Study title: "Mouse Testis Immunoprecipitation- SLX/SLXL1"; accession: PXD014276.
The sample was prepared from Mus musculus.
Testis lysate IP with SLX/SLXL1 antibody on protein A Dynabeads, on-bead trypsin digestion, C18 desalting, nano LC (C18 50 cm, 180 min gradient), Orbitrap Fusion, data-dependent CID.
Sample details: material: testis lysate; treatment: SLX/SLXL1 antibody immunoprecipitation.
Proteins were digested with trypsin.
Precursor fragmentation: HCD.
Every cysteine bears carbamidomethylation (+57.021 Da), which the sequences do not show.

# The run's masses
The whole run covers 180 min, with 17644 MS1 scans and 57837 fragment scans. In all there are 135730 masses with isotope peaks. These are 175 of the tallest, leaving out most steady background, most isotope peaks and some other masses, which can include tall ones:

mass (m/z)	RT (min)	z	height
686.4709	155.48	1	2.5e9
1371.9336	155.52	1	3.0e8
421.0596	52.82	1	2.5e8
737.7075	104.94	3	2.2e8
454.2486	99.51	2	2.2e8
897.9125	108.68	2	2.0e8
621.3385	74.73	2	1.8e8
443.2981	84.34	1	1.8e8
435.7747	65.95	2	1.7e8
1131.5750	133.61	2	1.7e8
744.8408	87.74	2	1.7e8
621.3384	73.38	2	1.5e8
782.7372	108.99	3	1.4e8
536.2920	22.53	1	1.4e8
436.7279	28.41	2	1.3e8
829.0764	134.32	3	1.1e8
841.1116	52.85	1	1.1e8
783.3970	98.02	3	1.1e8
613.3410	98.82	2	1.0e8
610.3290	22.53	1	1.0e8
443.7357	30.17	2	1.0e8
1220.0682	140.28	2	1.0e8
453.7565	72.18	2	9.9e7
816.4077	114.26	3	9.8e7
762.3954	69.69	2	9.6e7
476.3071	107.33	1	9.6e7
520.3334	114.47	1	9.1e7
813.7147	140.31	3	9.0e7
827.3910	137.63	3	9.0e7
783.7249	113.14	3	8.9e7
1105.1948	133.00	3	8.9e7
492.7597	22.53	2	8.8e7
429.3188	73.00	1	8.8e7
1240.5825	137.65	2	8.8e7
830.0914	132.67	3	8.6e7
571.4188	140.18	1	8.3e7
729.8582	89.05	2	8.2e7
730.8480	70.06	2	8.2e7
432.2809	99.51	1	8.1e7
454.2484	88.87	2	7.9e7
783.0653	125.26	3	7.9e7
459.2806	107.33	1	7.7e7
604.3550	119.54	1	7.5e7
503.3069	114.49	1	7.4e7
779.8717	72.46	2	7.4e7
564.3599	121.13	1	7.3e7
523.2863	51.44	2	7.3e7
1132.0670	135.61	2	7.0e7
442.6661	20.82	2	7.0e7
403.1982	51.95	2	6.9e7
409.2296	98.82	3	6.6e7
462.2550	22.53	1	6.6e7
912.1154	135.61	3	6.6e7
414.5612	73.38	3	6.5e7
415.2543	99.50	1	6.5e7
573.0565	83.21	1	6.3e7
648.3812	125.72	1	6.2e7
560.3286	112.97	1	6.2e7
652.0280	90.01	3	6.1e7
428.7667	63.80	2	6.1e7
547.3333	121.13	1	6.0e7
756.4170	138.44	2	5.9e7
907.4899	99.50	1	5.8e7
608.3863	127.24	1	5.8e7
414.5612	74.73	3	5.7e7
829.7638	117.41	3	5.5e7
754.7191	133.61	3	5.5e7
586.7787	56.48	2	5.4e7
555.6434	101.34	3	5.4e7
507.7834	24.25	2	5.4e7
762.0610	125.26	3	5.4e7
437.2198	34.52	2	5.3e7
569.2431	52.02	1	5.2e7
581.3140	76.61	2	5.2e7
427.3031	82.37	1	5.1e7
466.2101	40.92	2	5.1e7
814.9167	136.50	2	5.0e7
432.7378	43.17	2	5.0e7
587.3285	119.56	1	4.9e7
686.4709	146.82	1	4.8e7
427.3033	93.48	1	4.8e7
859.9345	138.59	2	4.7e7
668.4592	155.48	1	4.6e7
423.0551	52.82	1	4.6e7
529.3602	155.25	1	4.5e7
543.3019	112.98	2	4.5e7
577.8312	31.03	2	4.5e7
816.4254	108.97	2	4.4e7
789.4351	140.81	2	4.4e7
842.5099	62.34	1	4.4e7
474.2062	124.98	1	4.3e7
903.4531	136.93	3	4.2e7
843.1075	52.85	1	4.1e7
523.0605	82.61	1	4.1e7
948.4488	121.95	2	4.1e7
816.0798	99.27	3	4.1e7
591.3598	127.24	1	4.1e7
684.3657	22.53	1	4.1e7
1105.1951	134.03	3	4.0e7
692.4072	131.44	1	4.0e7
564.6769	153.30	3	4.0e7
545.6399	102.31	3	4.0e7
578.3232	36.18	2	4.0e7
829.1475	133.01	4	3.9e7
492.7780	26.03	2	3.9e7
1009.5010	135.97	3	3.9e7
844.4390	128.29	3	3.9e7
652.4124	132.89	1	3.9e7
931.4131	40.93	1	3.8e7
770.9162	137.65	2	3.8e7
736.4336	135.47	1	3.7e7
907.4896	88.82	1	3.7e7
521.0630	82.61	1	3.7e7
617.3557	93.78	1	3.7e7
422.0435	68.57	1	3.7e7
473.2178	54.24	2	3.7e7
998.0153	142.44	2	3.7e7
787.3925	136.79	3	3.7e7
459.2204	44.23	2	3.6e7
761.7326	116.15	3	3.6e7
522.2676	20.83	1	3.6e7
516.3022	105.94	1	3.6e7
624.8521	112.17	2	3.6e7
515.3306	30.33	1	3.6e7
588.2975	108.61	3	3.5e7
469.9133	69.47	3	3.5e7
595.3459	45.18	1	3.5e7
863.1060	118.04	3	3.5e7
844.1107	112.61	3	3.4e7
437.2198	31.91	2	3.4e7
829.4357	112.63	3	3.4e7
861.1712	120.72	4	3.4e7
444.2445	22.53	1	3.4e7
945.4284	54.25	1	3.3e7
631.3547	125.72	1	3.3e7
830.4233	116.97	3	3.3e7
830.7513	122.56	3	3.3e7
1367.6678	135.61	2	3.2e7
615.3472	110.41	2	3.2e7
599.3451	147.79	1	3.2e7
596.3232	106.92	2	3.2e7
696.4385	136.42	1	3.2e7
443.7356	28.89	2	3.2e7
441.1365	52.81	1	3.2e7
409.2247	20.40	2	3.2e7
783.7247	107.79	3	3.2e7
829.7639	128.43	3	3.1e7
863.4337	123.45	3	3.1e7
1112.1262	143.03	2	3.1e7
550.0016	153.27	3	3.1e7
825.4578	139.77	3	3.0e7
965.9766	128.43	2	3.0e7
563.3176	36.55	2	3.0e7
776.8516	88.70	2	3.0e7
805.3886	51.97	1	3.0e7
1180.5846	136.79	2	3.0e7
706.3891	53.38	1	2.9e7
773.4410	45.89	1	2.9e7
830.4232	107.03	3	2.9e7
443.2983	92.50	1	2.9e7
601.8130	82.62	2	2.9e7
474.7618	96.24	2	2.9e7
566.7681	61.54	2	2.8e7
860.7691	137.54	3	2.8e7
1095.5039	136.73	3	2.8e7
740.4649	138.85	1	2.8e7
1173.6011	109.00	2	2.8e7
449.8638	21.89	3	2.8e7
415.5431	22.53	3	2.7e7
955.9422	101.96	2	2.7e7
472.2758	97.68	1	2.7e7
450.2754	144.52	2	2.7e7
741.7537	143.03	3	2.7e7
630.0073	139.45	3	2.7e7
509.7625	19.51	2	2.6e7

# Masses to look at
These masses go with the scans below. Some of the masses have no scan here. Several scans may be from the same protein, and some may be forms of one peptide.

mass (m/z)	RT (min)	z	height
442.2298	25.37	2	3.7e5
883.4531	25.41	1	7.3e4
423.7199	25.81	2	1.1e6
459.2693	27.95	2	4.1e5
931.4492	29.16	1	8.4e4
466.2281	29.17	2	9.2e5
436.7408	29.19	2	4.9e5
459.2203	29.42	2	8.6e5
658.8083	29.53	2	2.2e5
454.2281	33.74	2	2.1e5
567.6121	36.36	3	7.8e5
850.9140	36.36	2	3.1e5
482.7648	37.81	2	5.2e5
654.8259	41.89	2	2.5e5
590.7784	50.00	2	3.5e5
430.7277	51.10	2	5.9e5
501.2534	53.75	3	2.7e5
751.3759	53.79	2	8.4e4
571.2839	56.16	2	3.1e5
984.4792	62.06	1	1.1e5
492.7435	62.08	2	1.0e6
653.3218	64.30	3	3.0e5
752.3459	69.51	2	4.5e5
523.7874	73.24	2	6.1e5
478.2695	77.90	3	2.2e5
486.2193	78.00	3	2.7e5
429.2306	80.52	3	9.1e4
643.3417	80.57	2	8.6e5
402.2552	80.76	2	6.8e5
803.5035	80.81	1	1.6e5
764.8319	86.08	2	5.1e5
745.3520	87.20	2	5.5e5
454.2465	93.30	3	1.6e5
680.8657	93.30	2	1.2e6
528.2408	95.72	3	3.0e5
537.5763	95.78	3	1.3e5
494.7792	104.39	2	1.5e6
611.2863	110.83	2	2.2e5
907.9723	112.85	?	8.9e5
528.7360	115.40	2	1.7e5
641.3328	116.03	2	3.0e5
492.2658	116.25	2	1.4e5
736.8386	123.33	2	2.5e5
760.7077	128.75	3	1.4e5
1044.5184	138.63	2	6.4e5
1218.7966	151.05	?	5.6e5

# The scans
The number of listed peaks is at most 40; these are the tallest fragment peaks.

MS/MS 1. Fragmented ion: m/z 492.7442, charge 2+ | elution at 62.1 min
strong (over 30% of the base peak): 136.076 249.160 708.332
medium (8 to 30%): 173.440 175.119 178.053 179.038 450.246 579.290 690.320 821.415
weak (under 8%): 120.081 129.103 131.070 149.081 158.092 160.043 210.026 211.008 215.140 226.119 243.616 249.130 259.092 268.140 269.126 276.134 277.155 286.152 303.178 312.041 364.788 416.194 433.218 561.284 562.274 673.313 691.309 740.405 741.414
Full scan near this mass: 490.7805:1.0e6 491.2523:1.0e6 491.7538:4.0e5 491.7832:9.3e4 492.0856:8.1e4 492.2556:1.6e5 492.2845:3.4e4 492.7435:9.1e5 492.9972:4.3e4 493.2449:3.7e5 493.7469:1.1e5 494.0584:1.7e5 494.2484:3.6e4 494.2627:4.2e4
Call: YIEEFQR
ID confidence: 0.99
Close rivals: none
Source protein: Meiosis-specific nuclear structural protein 1 (Mns1, Q61884)
Peak labels: 120.081 -> imm(F), 136.076 -> imm(Y), 158.092 -> y1-NH3, 175.119 -> y1, 249.160 -> a2, 259.092 -> int EE, 276.134 -> int FQ, 277.155 -> b2, 286.152 -> y2-NH3, 303.178 -> y2, 433.218 -> y3-NH3, 450.246 -> y3, 561.284 -> y4-H2O, 579.290 -> y4, 690.320 -> y5-H2O, 691.309 -> y5-NH3, 708.332 -> y5, 821.415 -> y6

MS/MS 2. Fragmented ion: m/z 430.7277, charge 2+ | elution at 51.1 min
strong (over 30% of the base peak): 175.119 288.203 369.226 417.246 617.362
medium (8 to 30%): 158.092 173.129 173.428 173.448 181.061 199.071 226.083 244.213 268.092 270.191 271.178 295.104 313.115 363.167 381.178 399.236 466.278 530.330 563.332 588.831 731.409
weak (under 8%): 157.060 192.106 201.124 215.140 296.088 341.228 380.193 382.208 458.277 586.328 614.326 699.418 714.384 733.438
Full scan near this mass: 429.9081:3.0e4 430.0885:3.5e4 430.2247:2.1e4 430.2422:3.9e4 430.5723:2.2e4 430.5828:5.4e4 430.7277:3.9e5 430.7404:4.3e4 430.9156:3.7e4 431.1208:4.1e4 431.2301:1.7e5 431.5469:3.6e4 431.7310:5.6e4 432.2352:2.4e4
Call: ENSIELR
ID confidence: 0.50
Close rivals: ENSLELR - 0.50
Source protein: Meiosis-specific nuclear structural protein 1 (Mns1, Q61884) (or a close relative)
Peak labels for the first candidate: 158.092 -> y1-NH3, 173.129 -> int SI-CO, 175.119 -> y1, 201.124 -> int SI, 226.083 -> b2-H2O, 270.191 -> y2-H2O, 271.178 -> y2-NH3, 288.203 -> y2, 313.115 -> b3-H2O, 399.236 -> y3-H2O, 417.246 -> y3, 530.330 -> y4, 617.362 -> y5, 714.384 -> y6-NH3, 731.409 -> y6

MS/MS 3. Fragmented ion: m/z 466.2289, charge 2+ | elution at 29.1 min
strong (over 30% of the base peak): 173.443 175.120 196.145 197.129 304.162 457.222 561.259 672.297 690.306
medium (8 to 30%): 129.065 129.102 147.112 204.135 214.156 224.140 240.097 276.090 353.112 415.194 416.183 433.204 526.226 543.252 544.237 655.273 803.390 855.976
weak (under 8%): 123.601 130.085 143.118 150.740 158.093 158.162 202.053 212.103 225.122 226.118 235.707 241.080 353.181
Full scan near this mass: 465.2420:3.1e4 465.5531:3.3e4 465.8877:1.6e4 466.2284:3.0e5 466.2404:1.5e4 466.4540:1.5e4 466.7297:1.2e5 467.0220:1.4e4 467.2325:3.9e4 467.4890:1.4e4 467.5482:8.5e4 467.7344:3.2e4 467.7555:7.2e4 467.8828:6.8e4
Call: QLEQEER
ID confidence: 0.99
Close rivals: none
Source protein: Meiosis-specific nuclear structural protein 1 (Mns1, Q61884)
Peak labels: 158.093 -> y1-NH3, 175.120 -> y1, 214.156 -> a2, 224.140 -> b2-H2O, 225.122 -> b2-NH3, 304.162 -> y2, 353.181 -> b3-H2O, 415.194 -> y3-H2O, 416.183 -> y3-NH3, 433.204 -> y3, 457.222 -> p-H2O(2+), 543.252 -> y4-H2O, 544.237 -> y4-NH3, 561.259 -> y4, 672.297 -> y5-H2O, 690.306 -> y5, 803.390 -> y6

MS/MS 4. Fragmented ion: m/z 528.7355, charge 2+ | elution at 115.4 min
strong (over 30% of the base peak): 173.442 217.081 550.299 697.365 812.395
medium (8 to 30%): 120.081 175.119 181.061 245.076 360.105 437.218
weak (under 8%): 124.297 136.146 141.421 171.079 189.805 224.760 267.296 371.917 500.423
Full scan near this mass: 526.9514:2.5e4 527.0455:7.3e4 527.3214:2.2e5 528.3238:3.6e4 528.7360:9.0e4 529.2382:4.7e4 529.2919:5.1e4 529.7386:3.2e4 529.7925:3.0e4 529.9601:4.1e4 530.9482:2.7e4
Call: DEDFLFDR
ID confidence: 0.99
Close rivals: none
Source protein: Protein FAM227B (Fam227b, Q9D518)
Peak labels: 120.081 -> imm(F), 175.119 -> y1, 217.081 -> a2, 245.076 -> b2, 360.105 -> b3, 437.218 -> y3, 550.299 -> y4, 697.365 -> y5, 812.395 -> y6

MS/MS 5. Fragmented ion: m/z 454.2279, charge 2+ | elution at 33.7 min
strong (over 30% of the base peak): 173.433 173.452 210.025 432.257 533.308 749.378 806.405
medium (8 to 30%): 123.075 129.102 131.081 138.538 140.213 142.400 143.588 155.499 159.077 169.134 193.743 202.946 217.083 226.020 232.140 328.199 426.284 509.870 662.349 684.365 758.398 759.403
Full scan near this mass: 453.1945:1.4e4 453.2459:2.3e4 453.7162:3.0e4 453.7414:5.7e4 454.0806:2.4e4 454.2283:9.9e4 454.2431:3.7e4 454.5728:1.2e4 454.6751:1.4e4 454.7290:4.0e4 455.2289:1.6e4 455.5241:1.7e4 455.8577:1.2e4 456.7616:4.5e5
Call: TGSETSLGR
ID confidence: 0.99
Close rivals: none
Source protein: Mitochondrial fission factor (Mff, A0A1S6GWG0)
Peak labels: 131.081 -> a2, 159.077 -> b2, 217.083 -> int SE, 232.140 -> y2, 328.199 -> y3-NH3, 432.257 -> y4, 533.308 -> y5, 662.349 -> y6, 749.378 -> y7, 806.405 -> y8

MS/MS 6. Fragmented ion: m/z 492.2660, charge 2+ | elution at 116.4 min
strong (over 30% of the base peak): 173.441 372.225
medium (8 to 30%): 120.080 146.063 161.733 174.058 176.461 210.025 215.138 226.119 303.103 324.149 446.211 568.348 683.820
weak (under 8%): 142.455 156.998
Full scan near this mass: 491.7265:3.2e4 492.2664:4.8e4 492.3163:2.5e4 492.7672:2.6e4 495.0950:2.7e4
Call: [Acetyl]-MELPVPQK
ID confidence: 0.99
Close rivals: none
Source protein: Protein FAM227B (Fam227b, Q9D518)
Peak labels: 146.063 -> a1, 174.058 -> b1, 226.119 -> int PQ, 303.103 -> b2, 372.225 -> y3, 568.348 -> y5

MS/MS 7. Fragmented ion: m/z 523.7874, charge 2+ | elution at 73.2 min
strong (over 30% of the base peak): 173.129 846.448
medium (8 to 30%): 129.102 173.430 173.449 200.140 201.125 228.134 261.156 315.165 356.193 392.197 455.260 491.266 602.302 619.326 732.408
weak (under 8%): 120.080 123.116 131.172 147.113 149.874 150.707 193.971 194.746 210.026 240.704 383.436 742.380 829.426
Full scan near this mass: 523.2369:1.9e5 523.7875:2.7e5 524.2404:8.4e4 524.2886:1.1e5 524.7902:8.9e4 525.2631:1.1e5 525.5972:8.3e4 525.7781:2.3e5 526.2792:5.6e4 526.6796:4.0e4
Call: SLNIQVMNK
ID confidence: 0.99
Close rivals: none
Source protein: Meiosis-specific nuclear structural protein 1 (Mns1, Q61884)
Peak labels: 129.102 -> y1-H2O, 147.113 -> y1, 173.129 -> a2, 200.140 -> int LN-CO, 201.125 -> b2, 228.134 -> int LN, 261.156 -> y2, 315.165 -> b3, 356.193 -> int NIQ, 392.197 -> y3, 455.260 -> int NIQV, 491.266 -> y4, 602.302 -> y5-NH3, 619.326 -> y5, 732.408 -> y6, 829.426 -> y7-NH3, 846.448 -> y7

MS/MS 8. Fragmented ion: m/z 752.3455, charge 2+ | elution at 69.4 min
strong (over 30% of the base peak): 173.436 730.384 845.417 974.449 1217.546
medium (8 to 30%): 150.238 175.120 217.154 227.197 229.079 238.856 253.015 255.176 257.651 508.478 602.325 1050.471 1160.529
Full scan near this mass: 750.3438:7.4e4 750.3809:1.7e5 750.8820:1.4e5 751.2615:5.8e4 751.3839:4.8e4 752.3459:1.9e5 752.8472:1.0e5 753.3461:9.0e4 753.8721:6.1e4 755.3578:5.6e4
Call: ASQGWEDGAGEQLR
ID confidence: 0.99
Close rivals: none
Source protein: Coiled-coil domain-containing protein 9 (Ccdc9, Q8VC31)
Peak labels: 175.120 -> y1, 602.325 -> y5, 730.384 -> y7, 845.417 -> y8, 974.449 -> y9, 1160.529 -> y10, 1217.546 -> y11

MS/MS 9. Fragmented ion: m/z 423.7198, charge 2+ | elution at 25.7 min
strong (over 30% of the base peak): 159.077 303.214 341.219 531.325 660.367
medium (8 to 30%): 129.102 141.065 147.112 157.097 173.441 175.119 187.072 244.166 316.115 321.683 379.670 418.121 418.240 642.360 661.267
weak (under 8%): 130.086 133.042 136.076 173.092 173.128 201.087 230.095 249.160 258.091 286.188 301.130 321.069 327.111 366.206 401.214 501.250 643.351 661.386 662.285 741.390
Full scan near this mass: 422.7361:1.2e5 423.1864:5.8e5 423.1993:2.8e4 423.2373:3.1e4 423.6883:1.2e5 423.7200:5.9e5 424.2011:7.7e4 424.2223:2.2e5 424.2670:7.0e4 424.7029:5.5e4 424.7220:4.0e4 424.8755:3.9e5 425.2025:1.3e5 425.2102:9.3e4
Call: DAELDKR
ID confidence: 0.99
Close rivals: none
Source protein: Coiled-coil domain-containing protein 9 (Ccdc9, Q8VC31)
Peak labels: 159.077 -> a2, 173.092 -> int AE-CO, 175.119 -> y1, 187.072 -> b2, 201.087 -> int AE, 286.188 -> y2-NH3, 303.214 -> y2, 316.115 -> b3, 321.683 -> y5-H2O(2+), 366.206 -> y6(2+), 401.214 -> y3-NH3, 418.240 -> y3, 531.325 -> y4, 642.360 -> y5-H2O, 660.367 -> y5

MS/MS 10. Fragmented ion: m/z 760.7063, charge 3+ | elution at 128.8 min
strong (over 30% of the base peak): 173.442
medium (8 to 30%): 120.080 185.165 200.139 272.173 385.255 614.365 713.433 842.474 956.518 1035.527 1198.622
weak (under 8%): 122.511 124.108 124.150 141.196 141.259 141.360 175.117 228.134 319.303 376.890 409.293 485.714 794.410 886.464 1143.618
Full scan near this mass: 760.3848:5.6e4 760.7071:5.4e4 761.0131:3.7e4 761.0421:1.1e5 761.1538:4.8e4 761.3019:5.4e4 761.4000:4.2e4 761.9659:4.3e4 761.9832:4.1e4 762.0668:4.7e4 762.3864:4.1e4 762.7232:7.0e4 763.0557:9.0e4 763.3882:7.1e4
Call: NIEGCTFLFNQNEVTQLPR
ID confidence: 0.99
Close rivals: none
Source protein: Protein FAM227B (Fam227b, Q9D518)
Peak labels: 120.080 -> imm(F), 175.117 -> y1, 200.139 -> a2, 228.134 -> b2, 272.173 -> y2, 385.255 -> y3, 614.365 -> y5, 713.433 -> y6, 794.410 -> y13-H2O(2+), 842.474 -> y7, 956.518 -> y8, 1198.622 -> y10

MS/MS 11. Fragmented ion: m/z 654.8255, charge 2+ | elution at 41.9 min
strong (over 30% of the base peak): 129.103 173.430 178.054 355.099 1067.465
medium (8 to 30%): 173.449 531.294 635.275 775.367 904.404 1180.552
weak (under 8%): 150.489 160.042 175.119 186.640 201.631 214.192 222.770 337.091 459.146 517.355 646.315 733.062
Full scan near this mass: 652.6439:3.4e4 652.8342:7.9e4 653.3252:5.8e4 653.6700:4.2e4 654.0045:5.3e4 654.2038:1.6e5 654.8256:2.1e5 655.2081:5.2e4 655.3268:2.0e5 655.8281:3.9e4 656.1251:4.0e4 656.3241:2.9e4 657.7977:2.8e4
Call: KIYEEDQVER
ID confidence: 0.99
Close rivals: none
Source protein: Meiosis-specific nuclear structural protein 1 (Mns1, Q61884)
Peak labels: 175.119 -> y1, 214.192 -> a2, 531.294 -> y4, 646.315 -> y5, 775.367 -> y6, 904.404 -> y7, 1067.465 -> y8, 1180.552 -> y9

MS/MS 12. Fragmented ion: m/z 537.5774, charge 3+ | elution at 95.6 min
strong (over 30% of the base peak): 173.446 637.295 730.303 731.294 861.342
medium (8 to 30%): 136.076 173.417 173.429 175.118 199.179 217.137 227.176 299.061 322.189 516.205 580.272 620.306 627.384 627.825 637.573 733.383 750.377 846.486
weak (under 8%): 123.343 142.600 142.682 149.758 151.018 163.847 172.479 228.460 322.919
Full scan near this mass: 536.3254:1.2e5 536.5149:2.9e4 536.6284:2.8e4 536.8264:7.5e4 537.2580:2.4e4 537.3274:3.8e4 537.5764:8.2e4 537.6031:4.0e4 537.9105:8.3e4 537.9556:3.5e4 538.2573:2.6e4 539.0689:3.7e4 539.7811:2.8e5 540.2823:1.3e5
Call: REDDVDMLGEEFR
ID confidence: 0.99
Close rivals: none
Source protein: Meiosis-specific nuclear structural protein 1 (Mns1, Q61884)
Peak labels: 175.118 -> y1, 322.189 -> y2, 516.205 -> b4, 580.272 -> y4, 637.295 -> y5, 730.303 -> b6, 750.377 -> y6, 861.342 -> b7

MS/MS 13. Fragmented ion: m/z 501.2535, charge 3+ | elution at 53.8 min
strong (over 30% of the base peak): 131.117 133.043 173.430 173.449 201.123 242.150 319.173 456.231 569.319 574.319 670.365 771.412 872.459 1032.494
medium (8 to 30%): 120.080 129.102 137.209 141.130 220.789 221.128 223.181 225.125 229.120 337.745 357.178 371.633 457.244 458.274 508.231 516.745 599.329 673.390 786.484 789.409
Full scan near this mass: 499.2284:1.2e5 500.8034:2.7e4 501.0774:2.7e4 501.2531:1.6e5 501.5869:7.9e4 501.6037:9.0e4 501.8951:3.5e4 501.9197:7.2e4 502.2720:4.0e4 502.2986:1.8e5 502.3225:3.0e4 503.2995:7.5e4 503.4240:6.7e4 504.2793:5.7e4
Call: LQDLCTTTIHGSR
ID confidence: 0.99
Close rivals: none
Source protein: Protein FAM227B (Fam227b, Q9D518)
Peak labels: 133.043 -> imm(C(cam)), 201.123 -> int DL-CO, 225.125 -> b2-NH3, 229.120 -> int DL, 242.150 -> b2, 319.173 -> y3, 357.178 -> b3, 456.231 -> y4, 508.231 -> y9-NH3(2+), 516.745 -> y9(2+), 569.319 -> y5, 670.365 -> y6, 771.412 -> y7, 872.459 -> y8, 1032.494 -> y9

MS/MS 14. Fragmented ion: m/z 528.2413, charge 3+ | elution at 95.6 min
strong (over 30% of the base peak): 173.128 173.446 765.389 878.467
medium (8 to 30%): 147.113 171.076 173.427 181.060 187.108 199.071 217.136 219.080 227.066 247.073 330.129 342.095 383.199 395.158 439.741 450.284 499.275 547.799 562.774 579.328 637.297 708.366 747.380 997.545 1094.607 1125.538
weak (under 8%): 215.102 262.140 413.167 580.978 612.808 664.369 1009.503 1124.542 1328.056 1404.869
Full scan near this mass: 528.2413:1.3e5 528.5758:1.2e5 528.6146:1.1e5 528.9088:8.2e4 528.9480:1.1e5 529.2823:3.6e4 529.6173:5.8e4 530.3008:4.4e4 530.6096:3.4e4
Call: EDDVDMLGEEFRK
ID confidence: 0.99
Close rivals: none
Source protein: Meiosis-specific nuclear structural protein 1 (Mns1, Q61884)
Peak labels: 147.113 -> y1, 187.108 -> int DV-CO, 215.102 -> int DV, 219.080 -> int DM-CO, 227.066 -> b2-H2O, 247.073 -> int DM, 330.129 -> int DDV, 342.095 -> b3-H2O, 383.199 -> y6(2+), 439.741 -> y7(2+), 450.284 -> y3, 562.774 -> y9(2+), 579.328 -> y4, 708.366 -> y5, 747.380 -> y6-H2O, 765.389 -> y6, 878.467 -> y7, 1009.503 -> y8, 1124.542 -> y9, 1125.538 -> y9 M+1

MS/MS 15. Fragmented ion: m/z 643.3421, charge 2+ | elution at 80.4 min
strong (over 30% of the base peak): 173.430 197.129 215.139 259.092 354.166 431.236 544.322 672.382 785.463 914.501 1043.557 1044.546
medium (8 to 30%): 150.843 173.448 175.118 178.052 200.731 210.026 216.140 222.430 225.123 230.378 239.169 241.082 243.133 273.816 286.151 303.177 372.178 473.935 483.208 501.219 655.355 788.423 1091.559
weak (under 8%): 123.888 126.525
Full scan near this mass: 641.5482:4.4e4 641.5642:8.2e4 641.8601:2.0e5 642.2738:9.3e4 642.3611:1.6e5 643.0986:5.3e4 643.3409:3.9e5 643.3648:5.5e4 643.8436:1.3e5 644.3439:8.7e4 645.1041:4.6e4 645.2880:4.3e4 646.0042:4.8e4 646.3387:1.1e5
Call: ELEELQLQQR
ID confidence: 0.99
Close rivals: none
Source protein: Meiosis-specific nuclear structural protein 1 (Mns1, Q61884)
Peak labels: 175.118 -> y1, 215.139 -> a2, 216.140 -> a2 M+1, 225.123 -> b2-H2O, 241.082 -> int EE-H2O, 243.133 -> b2, 259.092 -> int EE, 286.151 -> y2-NH3, 303.177 -> y2, 354.166 -> b3-H2O, 372.178 -> b3, 431.236 -> y3, 483.208 -> b4-H2O, 501.219 -> b4, 544.322 -> y4, 655.355 -> y5-NH3, 672.382 -> y5, 785.463 -> y6, 914.501 -> y7, 1043.557 -> y8

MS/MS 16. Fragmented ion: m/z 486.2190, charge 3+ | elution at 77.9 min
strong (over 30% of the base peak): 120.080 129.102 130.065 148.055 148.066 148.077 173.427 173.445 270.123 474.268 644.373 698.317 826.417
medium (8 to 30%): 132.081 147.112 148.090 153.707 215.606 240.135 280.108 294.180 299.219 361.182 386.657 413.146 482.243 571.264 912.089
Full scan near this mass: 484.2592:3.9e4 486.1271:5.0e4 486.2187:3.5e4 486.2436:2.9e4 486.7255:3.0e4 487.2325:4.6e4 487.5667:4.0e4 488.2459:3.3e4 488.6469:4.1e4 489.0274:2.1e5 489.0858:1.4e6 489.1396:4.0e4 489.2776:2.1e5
Call: EWDAEKTDGMFK
ID confidence: 0.99
Close rivals: none
Source protein: Coiled-coil domain-containing protein 9 (Ccdc9, Q8VC31)
Peak labels: 120.080 -> imm(F), 129.102 -> y1-H2O, 147.112 -> y1, 294.180 -> y2, 413.146 -> b3-H2O, 482.243 -> y4, 571.264 -> y10(2+), 698.317 -> y6, 826.417 -> y7

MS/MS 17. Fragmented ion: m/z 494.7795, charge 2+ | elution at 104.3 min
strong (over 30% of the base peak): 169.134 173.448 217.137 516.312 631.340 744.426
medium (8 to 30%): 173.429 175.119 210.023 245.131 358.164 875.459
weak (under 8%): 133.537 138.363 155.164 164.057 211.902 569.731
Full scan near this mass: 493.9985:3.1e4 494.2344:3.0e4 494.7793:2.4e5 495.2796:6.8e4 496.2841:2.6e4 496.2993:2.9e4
Call: LMIDEIVR
ID confidence: 0.99
Close rivals: none
Source protein: Meiosis-specific nuclear structural protein 1 (Mns1, Q61884)
Peak labels: 175.119 -> y1, 217.137 -> a2, 245.131 -> b2, 516.312 -> y4, 631.340 -> y5, 744.426 -> y6, 875.459 -> y7

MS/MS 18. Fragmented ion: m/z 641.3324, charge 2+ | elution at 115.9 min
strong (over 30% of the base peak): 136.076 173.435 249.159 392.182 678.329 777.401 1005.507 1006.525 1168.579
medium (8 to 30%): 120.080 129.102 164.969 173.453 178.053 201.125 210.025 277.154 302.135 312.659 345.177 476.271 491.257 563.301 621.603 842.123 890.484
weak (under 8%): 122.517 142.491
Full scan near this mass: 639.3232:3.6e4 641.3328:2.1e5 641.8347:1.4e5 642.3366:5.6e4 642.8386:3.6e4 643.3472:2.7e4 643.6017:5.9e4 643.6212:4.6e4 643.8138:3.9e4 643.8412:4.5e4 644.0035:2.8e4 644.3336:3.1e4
Call: LYDIVDSLESK
ID confidence: 0.99
Close rivals: none
Source protein: Protein FAM227B (Fam227b, Q9D518)
Peak labels: 129.102 -> y1-H2O, 136.076 -> imm(Y), 201.125 -> int SL, 249.159 -> a2, 277.154 -> b2, 302.135 -> int VDS, 345.177 -> y3-H2O, 392.182 -> b3, 476.271 -> y4, 563.301 -> y5, 678.329 -> y6, 777.401 -> y7, 890.484 -> y8, 1005.507 -> y9, 1168.579 -> y10

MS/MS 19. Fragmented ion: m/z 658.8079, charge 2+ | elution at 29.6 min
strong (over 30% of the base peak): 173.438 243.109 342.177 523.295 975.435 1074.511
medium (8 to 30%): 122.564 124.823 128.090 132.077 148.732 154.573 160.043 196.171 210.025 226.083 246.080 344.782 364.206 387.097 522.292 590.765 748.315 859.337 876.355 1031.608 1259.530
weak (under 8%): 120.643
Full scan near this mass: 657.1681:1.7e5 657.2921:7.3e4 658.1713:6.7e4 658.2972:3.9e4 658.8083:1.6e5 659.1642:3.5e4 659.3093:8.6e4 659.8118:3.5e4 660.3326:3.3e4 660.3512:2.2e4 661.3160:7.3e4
Call: NQVVQNENDEK
ID confidence: 0.90
Close rivals: none
Source protein: Meiosis-specific nuclear structural protein 1 (Mns1, Q61884)
Peak labels: 226.083 -> b2-NH3, 243.109 -> b2, 342.177 -> b3, 748.315 -> y6, 859.337 -> y7-NH3, 876.355 -> y7, 975.435 -> y8, 1074.511 -> y9

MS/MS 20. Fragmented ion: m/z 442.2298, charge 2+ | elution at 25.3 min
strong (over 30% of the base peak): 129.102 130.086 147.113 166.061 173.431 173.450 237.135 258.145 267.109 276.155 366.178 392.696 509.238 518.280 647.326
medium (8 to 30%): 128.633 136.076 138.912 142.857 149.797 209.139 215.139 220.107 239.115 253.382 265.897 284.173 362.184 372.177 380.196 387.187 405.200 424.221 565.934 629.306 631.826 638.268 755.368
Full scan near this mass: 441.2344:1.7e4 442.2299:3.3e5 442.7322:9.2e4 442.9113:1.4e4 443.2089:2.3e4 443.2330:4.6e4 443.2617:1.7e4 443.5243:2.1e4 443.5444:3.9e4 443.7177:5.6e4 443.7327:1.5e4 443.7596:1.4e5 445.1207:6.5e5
Call: VHEIEEK
ID confidence: 0.99
Close rivals: none
Source protein: Meiosis-specific nuclear structural protein 1 (Mns1, Q61884)
Peak labels: 129.102 -> y1-H2O, 130.086 -> y1-NH3, 147.113 -> y1, 209.139 -> a2, 237.135 -> b2, 239.115 -> int HE-CO, 258.145 -> y2-H2O, 267.109 -> int HE, 276.155 -> y2, 362.184 -> int HEI-H2O, 366.178 -> b3, 372.177 -> int EIE, 380.196 -> int HEI, 387.187 -> y3-H2O, 392.696 -> y6(2+), 405.200 -> y3, 509.238 -> int HEIE, 518.280 -> y4, 629.306 -> y5-H2O, 647.326 -> y5

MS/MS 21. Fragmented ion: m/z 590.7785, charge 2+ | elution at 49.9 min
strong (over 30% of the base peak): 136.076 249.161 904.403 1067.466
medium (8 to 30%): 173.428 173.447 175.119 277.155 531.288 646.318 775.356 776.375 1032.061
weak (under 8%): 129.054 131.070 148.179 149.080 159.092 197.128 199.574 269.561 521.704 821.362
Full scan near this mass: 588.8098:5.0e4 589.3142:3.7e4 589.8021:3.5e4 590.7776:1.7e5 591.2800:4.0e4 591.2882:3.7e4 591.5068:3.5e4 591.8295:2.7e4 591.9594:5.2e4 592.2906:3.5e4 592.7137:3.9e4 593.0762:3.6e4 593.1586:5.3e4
Against scan 11, the neutral mass is about 128.09 Da lighter. The peaks in common include that scan's y1, y4, y5, y6, y7 and y8.
Call: IYEEDQVER
ID confidence: 0.99
Close rivals: none
Source protein: Meiosis-specific nuclear structural protein 1 (Mns1, Q61884)
Peak labels: 136.076 -> imm(Y), 175.119 -> y1, 249.161 -> a2, 277.155 -> b2, 531.288 -> y4, 646.318 -> y5, 775.356 -> y6, 904.403 -> y7, 1067.466 -> y8

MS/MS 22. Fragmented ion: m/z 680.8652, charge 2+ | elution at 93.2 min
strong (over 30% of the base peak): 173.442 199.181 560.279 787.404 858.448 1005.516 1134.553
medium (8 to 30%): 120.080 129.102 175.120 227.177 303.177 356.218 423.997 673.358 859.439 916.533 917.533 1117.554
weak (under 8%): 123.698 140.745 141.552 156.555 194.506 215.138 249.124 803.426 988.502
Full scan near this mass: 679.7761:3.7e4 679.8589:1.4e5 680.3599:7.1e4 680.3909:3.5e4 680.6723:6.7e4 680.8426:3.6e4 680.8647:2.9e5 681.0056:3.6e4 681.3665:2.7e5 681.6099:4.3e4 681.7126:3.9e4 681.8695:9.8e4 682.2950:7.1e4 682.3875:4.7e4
Call: IIEFANIQEQR
ID confidence: 0.99
Close rivals: none
Source protein: Meiosis-specific nuclear structural protein 1 (Mns1, Q61884)
Peak labels: 120.080 -> imm(F), 175.120 -> y1, 199.181 -> a2, 227.177 -> b2, 303.177 -> y2, 356.218 -> b3, 560.279 -> y4, 673.358 -> y5, 787.404 -> y6, 858.448 -> y7, 988.502 -> y8-NH3, 1005.516 -> y8, 1134.553 -> y9

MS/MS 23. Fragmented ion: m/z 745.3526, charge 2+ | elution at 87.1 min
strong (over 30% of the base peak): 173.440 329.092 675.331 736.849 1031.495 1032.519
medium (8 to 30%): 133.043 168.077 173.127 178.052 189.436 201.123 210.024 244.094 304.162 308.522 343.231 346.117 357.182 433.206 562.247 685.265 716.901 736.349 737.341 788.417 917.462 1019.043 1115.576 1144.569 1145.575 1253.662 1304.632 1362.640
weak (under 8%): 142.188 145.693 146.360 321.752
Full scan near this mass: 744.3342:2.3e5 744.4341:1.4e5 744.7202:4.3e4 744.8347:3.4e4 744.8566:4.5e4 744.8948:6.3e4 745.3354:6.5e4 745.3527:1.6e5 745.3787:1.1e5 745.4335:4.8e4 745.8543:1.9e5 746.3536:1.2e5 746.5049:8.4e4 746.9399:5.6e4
Call: QGCINEIIEEER
ID confidence: 0.99
Close rivals: none
Source protein: Meiosis-specific nuclear structural protein 1 (Mns1, Q61884)
Peak labels: 133.043 -> imm(C(cam)), 168.077 -> b2-H2O, 244.094 -> int NE, 304.162 -> y2, 329.092 -> b3-NH3, 346.117 -> b3, 433.206 -> y3, 562.247 -> y4, 675.331 -> y5, 685.265 -> b6-NH3, 736.349 -> p-H2O(2+), 736.849 -> p-NH3(2+), 788.417 -> y6, 917.462 -> y7, 1031.495 -> y8, 1144.569 -> y9, 1145.575 -> y9 M+1, 1304.632 -> y10

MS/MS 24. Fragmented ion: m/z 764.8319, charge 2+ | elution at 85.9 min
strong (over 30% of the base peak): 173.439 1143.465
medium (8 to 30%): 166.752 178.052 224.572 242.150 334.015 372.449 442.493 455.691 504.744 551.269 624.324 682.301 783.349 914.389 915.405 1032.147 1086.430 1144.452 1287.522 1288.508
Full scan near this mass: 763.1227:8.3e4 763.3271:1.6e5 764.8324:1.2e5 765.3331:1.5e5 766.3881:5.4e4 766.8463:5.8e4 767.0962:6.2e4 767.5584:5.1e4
Call: AGLGSGGDMTMSMTGR
ID confidence: 0.90
Close rivals: none
Source protein: Coiled-coil domain-containing protein 9 (Ccdc9, Q8VC31)
Peak labels: 242.150 -> b3, 551.269 -> y5, 682.301 -> y6, 783.349 -> y7, 914.389 -> y8, 1086.430 -> y10, 1143.465 -> y11, 1287.522 -> y13

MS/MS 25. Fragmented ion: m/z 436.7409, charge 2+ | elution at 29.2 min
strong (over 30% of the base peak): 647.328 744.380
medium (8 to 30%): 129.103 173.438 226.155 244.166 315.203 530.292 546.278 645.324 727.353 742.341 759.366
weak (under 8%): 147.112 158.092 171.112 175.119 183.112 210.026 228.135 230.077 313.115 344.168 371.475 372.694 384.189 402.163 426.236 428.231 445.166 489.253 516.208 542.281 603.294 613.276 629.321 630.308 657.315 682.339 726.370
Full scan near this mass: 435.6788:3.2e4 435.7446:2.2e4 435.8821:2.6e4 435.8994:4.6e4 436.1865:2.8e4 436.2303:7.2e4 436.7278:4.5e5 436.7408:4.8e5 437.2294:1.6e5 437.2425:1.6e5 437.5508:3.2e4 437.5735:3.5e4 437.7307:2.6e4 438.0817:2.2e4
Call: KPTGQWR
ID confidence: 0.99
Close rivals: none
Source protein: Coiled-coil domain-containing protein 9 (Ccdc9, Q8VC31)
Peak labels: 158.092 -> y1-NH3, 175.119 -> y1, 226.155 -> b2, 344.168 -> y2-NH3, 372.694 -> y6(2+), 384.189 -> int PTGQ, 428.231 -> p-NH3(2+), 489.253 -> y3, 546.278 -> y4, 629.321 -> y5-H2O, 630.308 -> y5-NH3, 647.328 -> y5, 726.370 -> y6-H2O, 727.353 -> y6-NH3, 744.380 -> y6
Another precursor seems to contribute: LNDSQAPK, 2+, precursor 436.73. Ions: 147.112 -> y1, 228.135 -> b2, 244.166 -> y2, 315.203 -> y3, 530.292 -> y5, 645.324 -> y6, 759.366 -> y7

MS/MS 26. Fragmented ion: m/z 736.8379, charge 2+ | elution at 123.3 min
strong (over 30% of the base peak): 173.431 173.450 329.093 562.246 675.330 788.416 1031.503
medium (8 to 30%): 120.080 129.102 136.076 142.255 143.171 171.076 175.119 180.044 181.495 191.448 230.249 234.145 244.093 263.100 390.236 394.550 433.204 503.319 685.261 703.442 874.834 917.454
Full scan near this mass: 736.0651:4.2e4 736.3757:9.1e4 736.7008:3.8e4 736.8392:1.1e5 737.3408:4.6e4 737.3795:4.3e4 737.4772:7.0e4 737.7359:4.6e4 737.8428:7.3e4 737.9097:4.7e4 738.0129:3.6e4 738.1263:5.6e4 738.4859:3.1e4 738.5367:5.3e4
Compared with scan 23, this peptide measures about 17.03 Da lighter. Shared peaks include that scan's y3, y4, y5, y6, y7 and y8. Moved by the same mass: that scan's b3 to 329.093.
Call: [Gln->pyro-Glu]-QGCINEIIEEER
ID confidence: 0.99
Close rivals: none
Source protein: Meiosis-specific nuclear structural protein 1 (Mns1, Q61884)
Peak labels: 175.119 -> y1, 244.093 -> int NE, 329.093 -> b3, 433.204 -> y3, 562.246 -> y4, 675.330 -> y5, 685.261 -> b6, 788.416 -> y6, 917.454 -> y7, 1031.503 -> y8

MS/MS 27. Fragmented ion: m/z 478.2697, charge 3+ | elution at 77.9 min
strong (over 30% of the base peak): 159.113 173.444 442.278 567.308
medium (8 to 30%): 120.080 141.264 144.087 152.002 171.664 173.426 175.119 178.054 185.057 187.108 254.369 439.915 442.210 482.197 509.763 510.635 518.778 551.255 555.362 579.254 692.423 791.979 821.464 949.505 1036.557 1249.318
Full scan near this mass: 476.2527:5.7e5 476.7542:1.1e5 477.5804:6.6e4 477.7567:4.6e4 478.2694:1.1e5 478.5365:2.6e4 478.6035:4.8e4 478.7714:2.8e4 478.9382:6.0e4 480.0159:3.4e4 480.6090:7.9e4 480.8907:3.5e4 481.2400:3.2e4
Call: SVIPSQEHIPGIR
ID confidence: 0.99
Close rivals: none
Source protein: Protein FAM227B (Fam227b, Q9D518)
Peak labels: 159.113 -> a2, 175.119 -> y1, 187.108 -> b2, 442.278 -> y4, 482.197 -> int SQEH, 518.778 -> y9(2+), 555.362 -> y5, 567.308 -> y10(2+), 579.254 -> int PSQEH, 692.423 -> y6, 821.464 -> y7, 1036.557 -> y9

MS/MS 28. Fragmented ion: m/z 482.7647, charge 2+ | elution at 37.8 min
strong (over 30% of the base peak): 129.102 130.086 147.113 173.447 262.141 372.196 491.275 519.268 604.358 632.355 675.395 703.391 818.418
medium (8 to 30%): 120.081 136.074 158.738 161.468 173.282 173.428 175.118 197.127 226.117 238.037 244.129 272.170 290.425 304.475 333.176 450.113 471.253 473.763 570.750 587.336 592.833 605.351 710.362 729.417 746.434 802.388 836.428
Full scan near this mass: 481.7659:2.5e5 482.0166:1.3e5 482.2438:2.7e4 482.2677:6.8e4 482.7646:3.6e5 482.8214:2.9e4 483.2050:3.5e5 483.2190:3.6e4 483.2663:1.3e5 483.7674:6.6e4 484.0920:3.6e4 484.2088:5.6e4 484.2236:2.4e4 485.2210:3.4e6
Call: RSQFLADK
ID confidence: 0.99
Close rivals: none
Source protein: Meiosis-specific nuclear structural protein 1 (Mns1, Q61884)
Peak labels: 120.081 -> imm(F), 129.102 -> y1-H2O, 130.086 -> y1-NH3, 147.113 -> y1, 244.129 -> y2-H2O, 262.141 -> y2, 333.176 -> y3, 372.196 -> b3, 473.763 -> p-H2O(2+), 491.275 -> a4, 519.268 -> b4, 604.358 -> a5, 632.355 -> b5, 675.395 -> a6, 703.391 -> b6, 818.418 -> b7

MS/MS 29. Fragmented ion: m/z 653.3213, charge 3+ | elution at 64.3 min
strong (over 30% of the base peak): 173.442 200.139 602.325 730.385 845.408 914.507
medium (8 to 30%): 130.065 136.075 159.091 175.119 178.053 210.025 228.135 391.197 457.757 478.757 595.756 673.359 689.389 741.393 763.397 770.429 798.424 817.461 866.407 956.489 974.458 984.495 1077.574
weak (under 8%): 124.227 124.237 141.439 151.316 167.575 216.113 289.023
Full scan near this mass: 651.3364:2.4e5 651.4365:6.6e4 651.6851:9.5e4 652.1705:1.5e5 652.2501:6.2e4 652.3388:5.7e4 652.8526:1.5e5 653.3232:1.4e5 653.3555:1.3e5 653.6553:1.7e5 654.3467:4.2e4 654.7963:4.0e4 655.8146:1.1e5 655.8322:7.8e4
Against scan 8, the neutral mass is about 454.27 Da heavier. Shared peaks include scan 8's y1, y5, y7, y8 and y9.
Call: AGVGR[Methyl]ASQGWEDGAGEQLR
ID confidence: 0.80
Close rivals: none
Source protein: Coiled-coil domain-containing protein 9 (Ccdc9, Q8VC31), if the peptide is right
Peak labels: 159.091 -> imm(W), 175.119 -> y1, 200.139 -> a3, 228.135 -> b3, 391.197 -> b9-NH3(2+), 602.325 -> y5, 673.359 -> y6, 730.385 -> y7, 741.393 -> b8, 770.429 -> a9, 798.424 -> b9, 845.408 -> y8, 974.458 -> y9, 984.495 -> b10

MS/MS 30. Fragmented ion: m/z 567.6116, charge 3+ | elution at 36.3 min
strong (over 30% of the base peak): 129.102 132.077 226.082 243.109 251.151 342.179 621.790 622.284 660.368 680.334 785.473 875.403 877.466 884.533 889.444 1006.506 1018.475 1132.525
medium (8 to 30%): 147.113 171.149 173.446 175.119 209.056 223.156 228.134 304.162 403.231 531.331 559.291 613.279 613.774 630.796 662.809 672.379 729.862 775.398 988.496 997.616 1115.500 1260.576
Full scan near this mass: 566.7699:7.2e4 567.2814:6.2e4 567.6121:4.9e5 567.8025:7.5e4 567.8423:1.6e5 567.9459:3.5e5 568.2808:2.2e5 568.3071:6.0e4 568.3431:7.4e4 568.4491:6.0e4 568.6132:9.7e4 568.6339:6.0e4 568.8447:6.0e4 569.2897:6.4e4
Against scan 19, the neutral mass is about 384.21 Da heavier. Shared peaks include that scan's b2 and b3. Moved by the same mass: that scan's y6 to 1132.525 (y9 here), y7 to 1260.576 (y10 here).
Call: NQVVQNENDEKVER
ID confidence: 0.99
Close rivals: none
Source protein: Meiosis-specific nuclear structural protein 1 (Mns1, Q61884)
Peak labels: 175.119 -> y1, 226.082 -> b2-NH3, 228.134 -> int QV, 243.109 -> b2, 304.162 -> y2, 342.179 -> b3, 403.231 -> y3, 531.331 -> y4, 621.790 -> y10-H2O(2+), 622.284 -> y10-NH3(2+), 630.796 -> y10(2+), 660.368 -> y5, 680.334 -> y11(2+), 729.862 -> y12(2+), 775.398 -> y6, 889.444 -> y7, 1018.475 -> y8, 1115.500 -> y9-NH3, 1132.525 -> y9, 1260.576 -> y10

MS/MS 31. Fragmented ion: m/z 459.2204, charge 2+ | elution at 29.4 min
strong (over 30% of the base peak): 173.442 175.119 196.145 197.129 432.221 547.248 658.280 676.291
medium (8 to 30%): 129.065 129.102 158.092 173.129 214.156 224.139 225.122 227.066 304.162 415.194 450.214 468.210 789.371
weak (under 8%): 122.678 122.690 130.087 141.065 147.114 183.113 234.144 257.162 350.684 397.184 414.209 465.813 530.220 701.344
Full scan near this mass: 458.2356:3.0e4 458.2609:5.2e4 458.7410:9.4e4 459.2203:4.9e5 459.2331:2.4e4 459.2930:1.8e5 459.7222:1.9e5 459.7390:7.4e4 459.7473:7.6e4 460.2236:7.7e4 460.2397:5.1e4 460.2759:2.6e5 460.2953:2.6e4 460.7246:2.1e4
Call: QLEDQER
ID confidence: 0.99
Close rivals: none
Source protein: Meiosis-specific nuclear structural protein 1 (Mns1, Q61884)
Peak labels: 158.092 -> y1-NH3, 175.119 -> y1, 214.156 -> a2, 224.139 -> b2-H2O, 225.122 -> b2-NH3, 304.162 -> y2, 414.209 -> y3-H2O, 415.194 -> y3-NH3, 432.221 -> y3, 450.214 -> p-H2O(2+), 468.210 -> b4-H2O, 530.220 -> y4-NH3, 547.248 -> y4, 658.280 -> y5-H2O, 676.291 -> y5, 789.371 -> y6

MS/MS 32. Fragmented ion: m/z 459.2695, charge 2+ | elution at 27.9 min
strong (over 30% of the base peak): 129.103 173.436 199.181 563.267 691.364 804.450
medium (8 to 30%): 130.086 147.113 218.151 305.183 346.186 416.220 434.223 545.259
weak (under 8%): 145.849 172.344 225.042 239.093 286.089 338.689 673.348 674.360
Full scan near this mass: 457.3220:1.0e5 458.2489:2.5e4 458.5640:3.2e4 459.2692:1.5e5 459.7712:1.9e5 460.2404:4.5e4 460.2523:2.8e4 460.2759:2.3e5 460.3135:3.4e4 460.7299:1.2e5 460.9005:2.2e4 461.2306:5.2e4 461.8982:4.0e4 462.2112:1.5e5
Call: LLKEESAK
ID confidence: 0.99
Close rivals: none
Source protein: Meiosis-specific nuclear structural protein 1 (Mns1, Q61884)
Peak labels: 129.103 -> y1-H2O, 130.086 -> y1-NH3, 147.113 -> y1, 199.181 -> a2, 218.151 -> y2, 305.183 -> y3, 346.186 -> y6(2+), 416.220 -> y4-H2O, 434.223 -> y4, 545.259 -> y5-H2O, 563.267 -> y5, 673.348 -> y6-H2O, 691.364 -> y6, 804.450 -> y7

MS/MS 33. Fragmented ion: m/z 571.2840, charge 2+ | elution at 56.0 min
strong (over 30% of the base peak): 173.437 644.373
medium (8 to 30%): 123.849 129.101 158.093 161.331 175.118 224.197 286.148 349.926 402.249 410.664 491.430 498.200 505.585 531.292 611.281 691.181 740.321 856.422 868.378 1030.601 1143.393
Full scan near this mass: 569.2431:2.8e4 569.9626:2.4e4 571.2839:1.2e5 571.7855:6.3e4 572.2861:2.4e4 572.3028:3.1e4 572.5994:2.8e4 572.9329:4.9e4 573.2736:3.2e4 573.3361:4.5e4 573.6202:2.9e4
Call: [Gln->pyro-Glu]-QRDDLEQVR
ID confidence: 0.99
Close rivals: none
Source protein: Meiosis-specific nuclear structural protein 1 (Mns1, Q61884)
Peak labels: 158.093 -> y1-NH3, 175.118 -> y1, 402.249 -> y3, 498.200 -> b4, 531.292 -> y4, 611.281 -> b5, 644.373 -> y5, 740.321 -> b6, 856.422 -> y7-H2O, 868.378 -> b7

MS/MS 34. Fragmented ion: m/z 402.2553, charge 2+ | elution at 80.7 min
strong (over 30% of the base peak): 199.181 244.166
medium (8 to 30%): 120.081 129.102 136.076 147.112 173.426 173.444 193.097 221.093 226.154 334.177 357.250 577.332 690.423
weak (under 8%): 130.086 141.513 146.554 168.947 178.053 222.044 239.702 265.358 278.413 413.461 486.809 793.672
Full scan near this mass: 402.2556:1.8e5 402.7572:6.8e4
Call: LLGYLPK
ID confidence: 0.98
Close rivals: none
Source protein: Meiosis-specific nuclear structural protein 1 (Mns1, Q61884) (or a close relative)
Peak labels: 129.102 -> y1-H2O, 130.086 -> y1-NH3, 136.076 -> imm(Y), 147.112 -> y1, 193.097 -> int GY-CO, 199.181 -> a2, 221.093 -> int GY, 226.154 -> y2-H2O, 244.166 -> y2, 334.177 -> int LGY, 357.250 -> y3, 577.332 -> y5, 690.423 -> y6

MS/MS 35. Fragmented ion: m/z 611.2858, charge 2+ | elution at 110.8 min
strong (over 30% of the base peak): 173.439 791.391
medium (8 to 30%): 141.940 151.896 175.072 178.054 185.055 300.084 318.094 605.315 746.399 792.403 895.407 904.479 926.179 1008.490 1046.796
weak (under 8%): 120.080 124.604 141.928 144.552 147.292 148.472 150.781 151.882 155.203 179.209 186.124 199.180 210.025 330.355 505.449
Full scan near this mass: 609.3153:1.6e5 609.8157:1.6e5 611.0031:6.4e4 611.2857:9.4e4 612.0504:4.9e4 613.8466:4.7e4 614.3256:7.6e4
Call: DSDIWEDTLK
ID confidence: 0.90
Close rivals: none
Source protein: Protein FAM227B (Fam227b, Q9D518)
Peak labels: 175.072 -> a2, 185.055 -> b2-H2O, 300.084 -> b3-H2O, 318.094 -> b3, 605.315 -> y5, 791.391 -> y6, 904.479 -> y7

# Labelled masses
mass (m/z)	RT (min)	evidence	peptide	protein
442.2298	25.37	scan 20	VHEIEEK	Mns1
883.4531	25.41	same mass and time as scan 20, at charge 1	VHEIEEK	Mns1
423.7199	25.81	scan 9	DAELDKR	Ccdc9
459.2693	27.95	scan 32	LLKEESAK	Mns1
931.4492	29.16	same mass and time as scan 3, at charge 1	QLEQEER	Mns1
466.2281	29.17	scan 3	QLEQEER	Mns1
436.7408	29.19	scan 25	KPTGQWR	Ccdc9
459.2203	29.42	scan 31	QLEDQER	Mns1
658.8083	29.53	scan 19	NQVVQNENDEK	Mns1
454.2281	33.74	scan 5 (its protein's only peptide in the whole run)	TGSETSLGR	Mff (rests on one peptide)
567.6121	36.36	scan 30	NQVVQNENDEKVER	Mns1
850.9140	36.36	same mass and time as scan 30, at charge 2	NQVVQNENDEKVER	Mns1
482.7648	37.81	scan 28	RSQFLADK	Mns1
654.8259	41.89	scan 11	KIYEEDQVER	Mns1
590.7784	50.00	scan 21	IYEEDQVER	Mns1
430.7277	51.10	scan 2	ENSIELR (I or L uncertain)	Mns1 (or a close relative)
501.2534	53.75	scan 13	LQDLCTTTIHGSR	Fam227b
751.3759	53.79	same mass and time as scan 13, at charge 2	LQDLCTTTIHGSR	Fam227b
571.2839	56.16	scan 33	[Gln->pyro-Glu]-QRDDLEQVR	Mns1
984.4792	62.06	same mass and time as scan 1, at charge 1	YIEEFQR	Mns1
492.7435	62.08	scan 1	YIEEFQR	Mns1
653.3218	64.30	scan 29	AGVGR[Methyl]ASQGWEDGAGEQLR (uncertain)	Ccdc9, if the peptide is right
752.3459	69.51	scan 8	ASQGWEDGAGEQLR	Ccdc9
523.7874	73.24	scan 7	SLNIQVMNK	Mns1
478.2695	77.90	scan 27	SVIPSQEHIPGIR	Fam227b
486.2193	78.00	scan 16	EWDAEKTDGMFK	Ccdc9
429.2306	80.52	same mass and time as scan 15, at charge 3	ELEELQLQQR	Mns1
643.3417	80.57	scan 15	ELEELQLQQR	Mns1
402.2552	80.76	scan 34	LLGYLPK	Mns1 (or a close relative)
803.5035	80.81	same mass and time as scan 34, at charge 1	LLGYLPK	Mns1 (or a close relative)
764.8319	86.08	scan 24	AGLGSGGDMTMSMTGR	Ccdc9
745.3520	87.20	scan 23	QGCINEIIEEER	Mns1
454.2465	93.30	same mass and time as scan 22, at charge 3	IIEFANIQEQR	Mns1
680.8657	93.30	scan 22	IIEFANIQEQR	Mns1
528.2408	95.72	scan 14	EDDVDMLGEEFRK	Mns1
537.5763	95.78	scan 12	REDDVDMLGEEFR	Mns1
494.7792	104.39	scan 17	LMIDEIVR	Mns1
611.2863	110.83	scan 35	DSDIWEDTLK	Fam227b
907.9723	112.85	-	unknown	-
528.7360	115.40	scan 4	DEDFLFDR	Fam227b
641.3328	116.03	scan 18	LYDIVDSLESK	Fam227b
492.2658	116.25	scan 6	[Acetyl]-MELPVPQK	Fam227b
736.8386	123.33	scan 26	[Gln->pyro-Glu]-QGCINEIIEEER	Mns1
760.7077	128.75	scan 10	NIEGCTFLFNQNEVTQLPR	Fam227b
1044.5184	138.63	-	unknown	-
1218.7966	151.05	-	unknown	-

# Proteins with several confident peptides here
- Scans 1, 2, 3, 7, 11, 12, 14, 15, 17, 19, 20, 21, 22, 23, 26, 28, 30, 31, 32, 33 and 34: 20 peptides of Meiosis-specific nuclear structural protein 1 (Mns1, Q61884). These scans cover residues 25-33, 40-53, 86-92, 116-122, 169-176, 194-200, 214-231, 244-250, 270-280, 288-294, 312-320, 416-423, 426-435, 437-448, 459-465 and 470-483 of its 491 residues. 2 of the peptides could also come from a close relative.
- Scans 4, 6, 10, 13, 18, 27 and 35: 7 peptides of Protein FAM227B (Fam227b, Q9D518). These scans cover residues 1-8, 36-45, 67-77, 135-153, 209-216, 294-306 and 315-327 of its 532 residues.
- Scans 8, 9, 16, 24 and 25: 5 peptides of Coiled-coil domain-containing protein 9 (Ccdc9, Q8VC31). These scans cover residues 14-20, 107-120, 242-257, 282-288 and 290-301 of its 543 residues. Scan 29 may belong here too.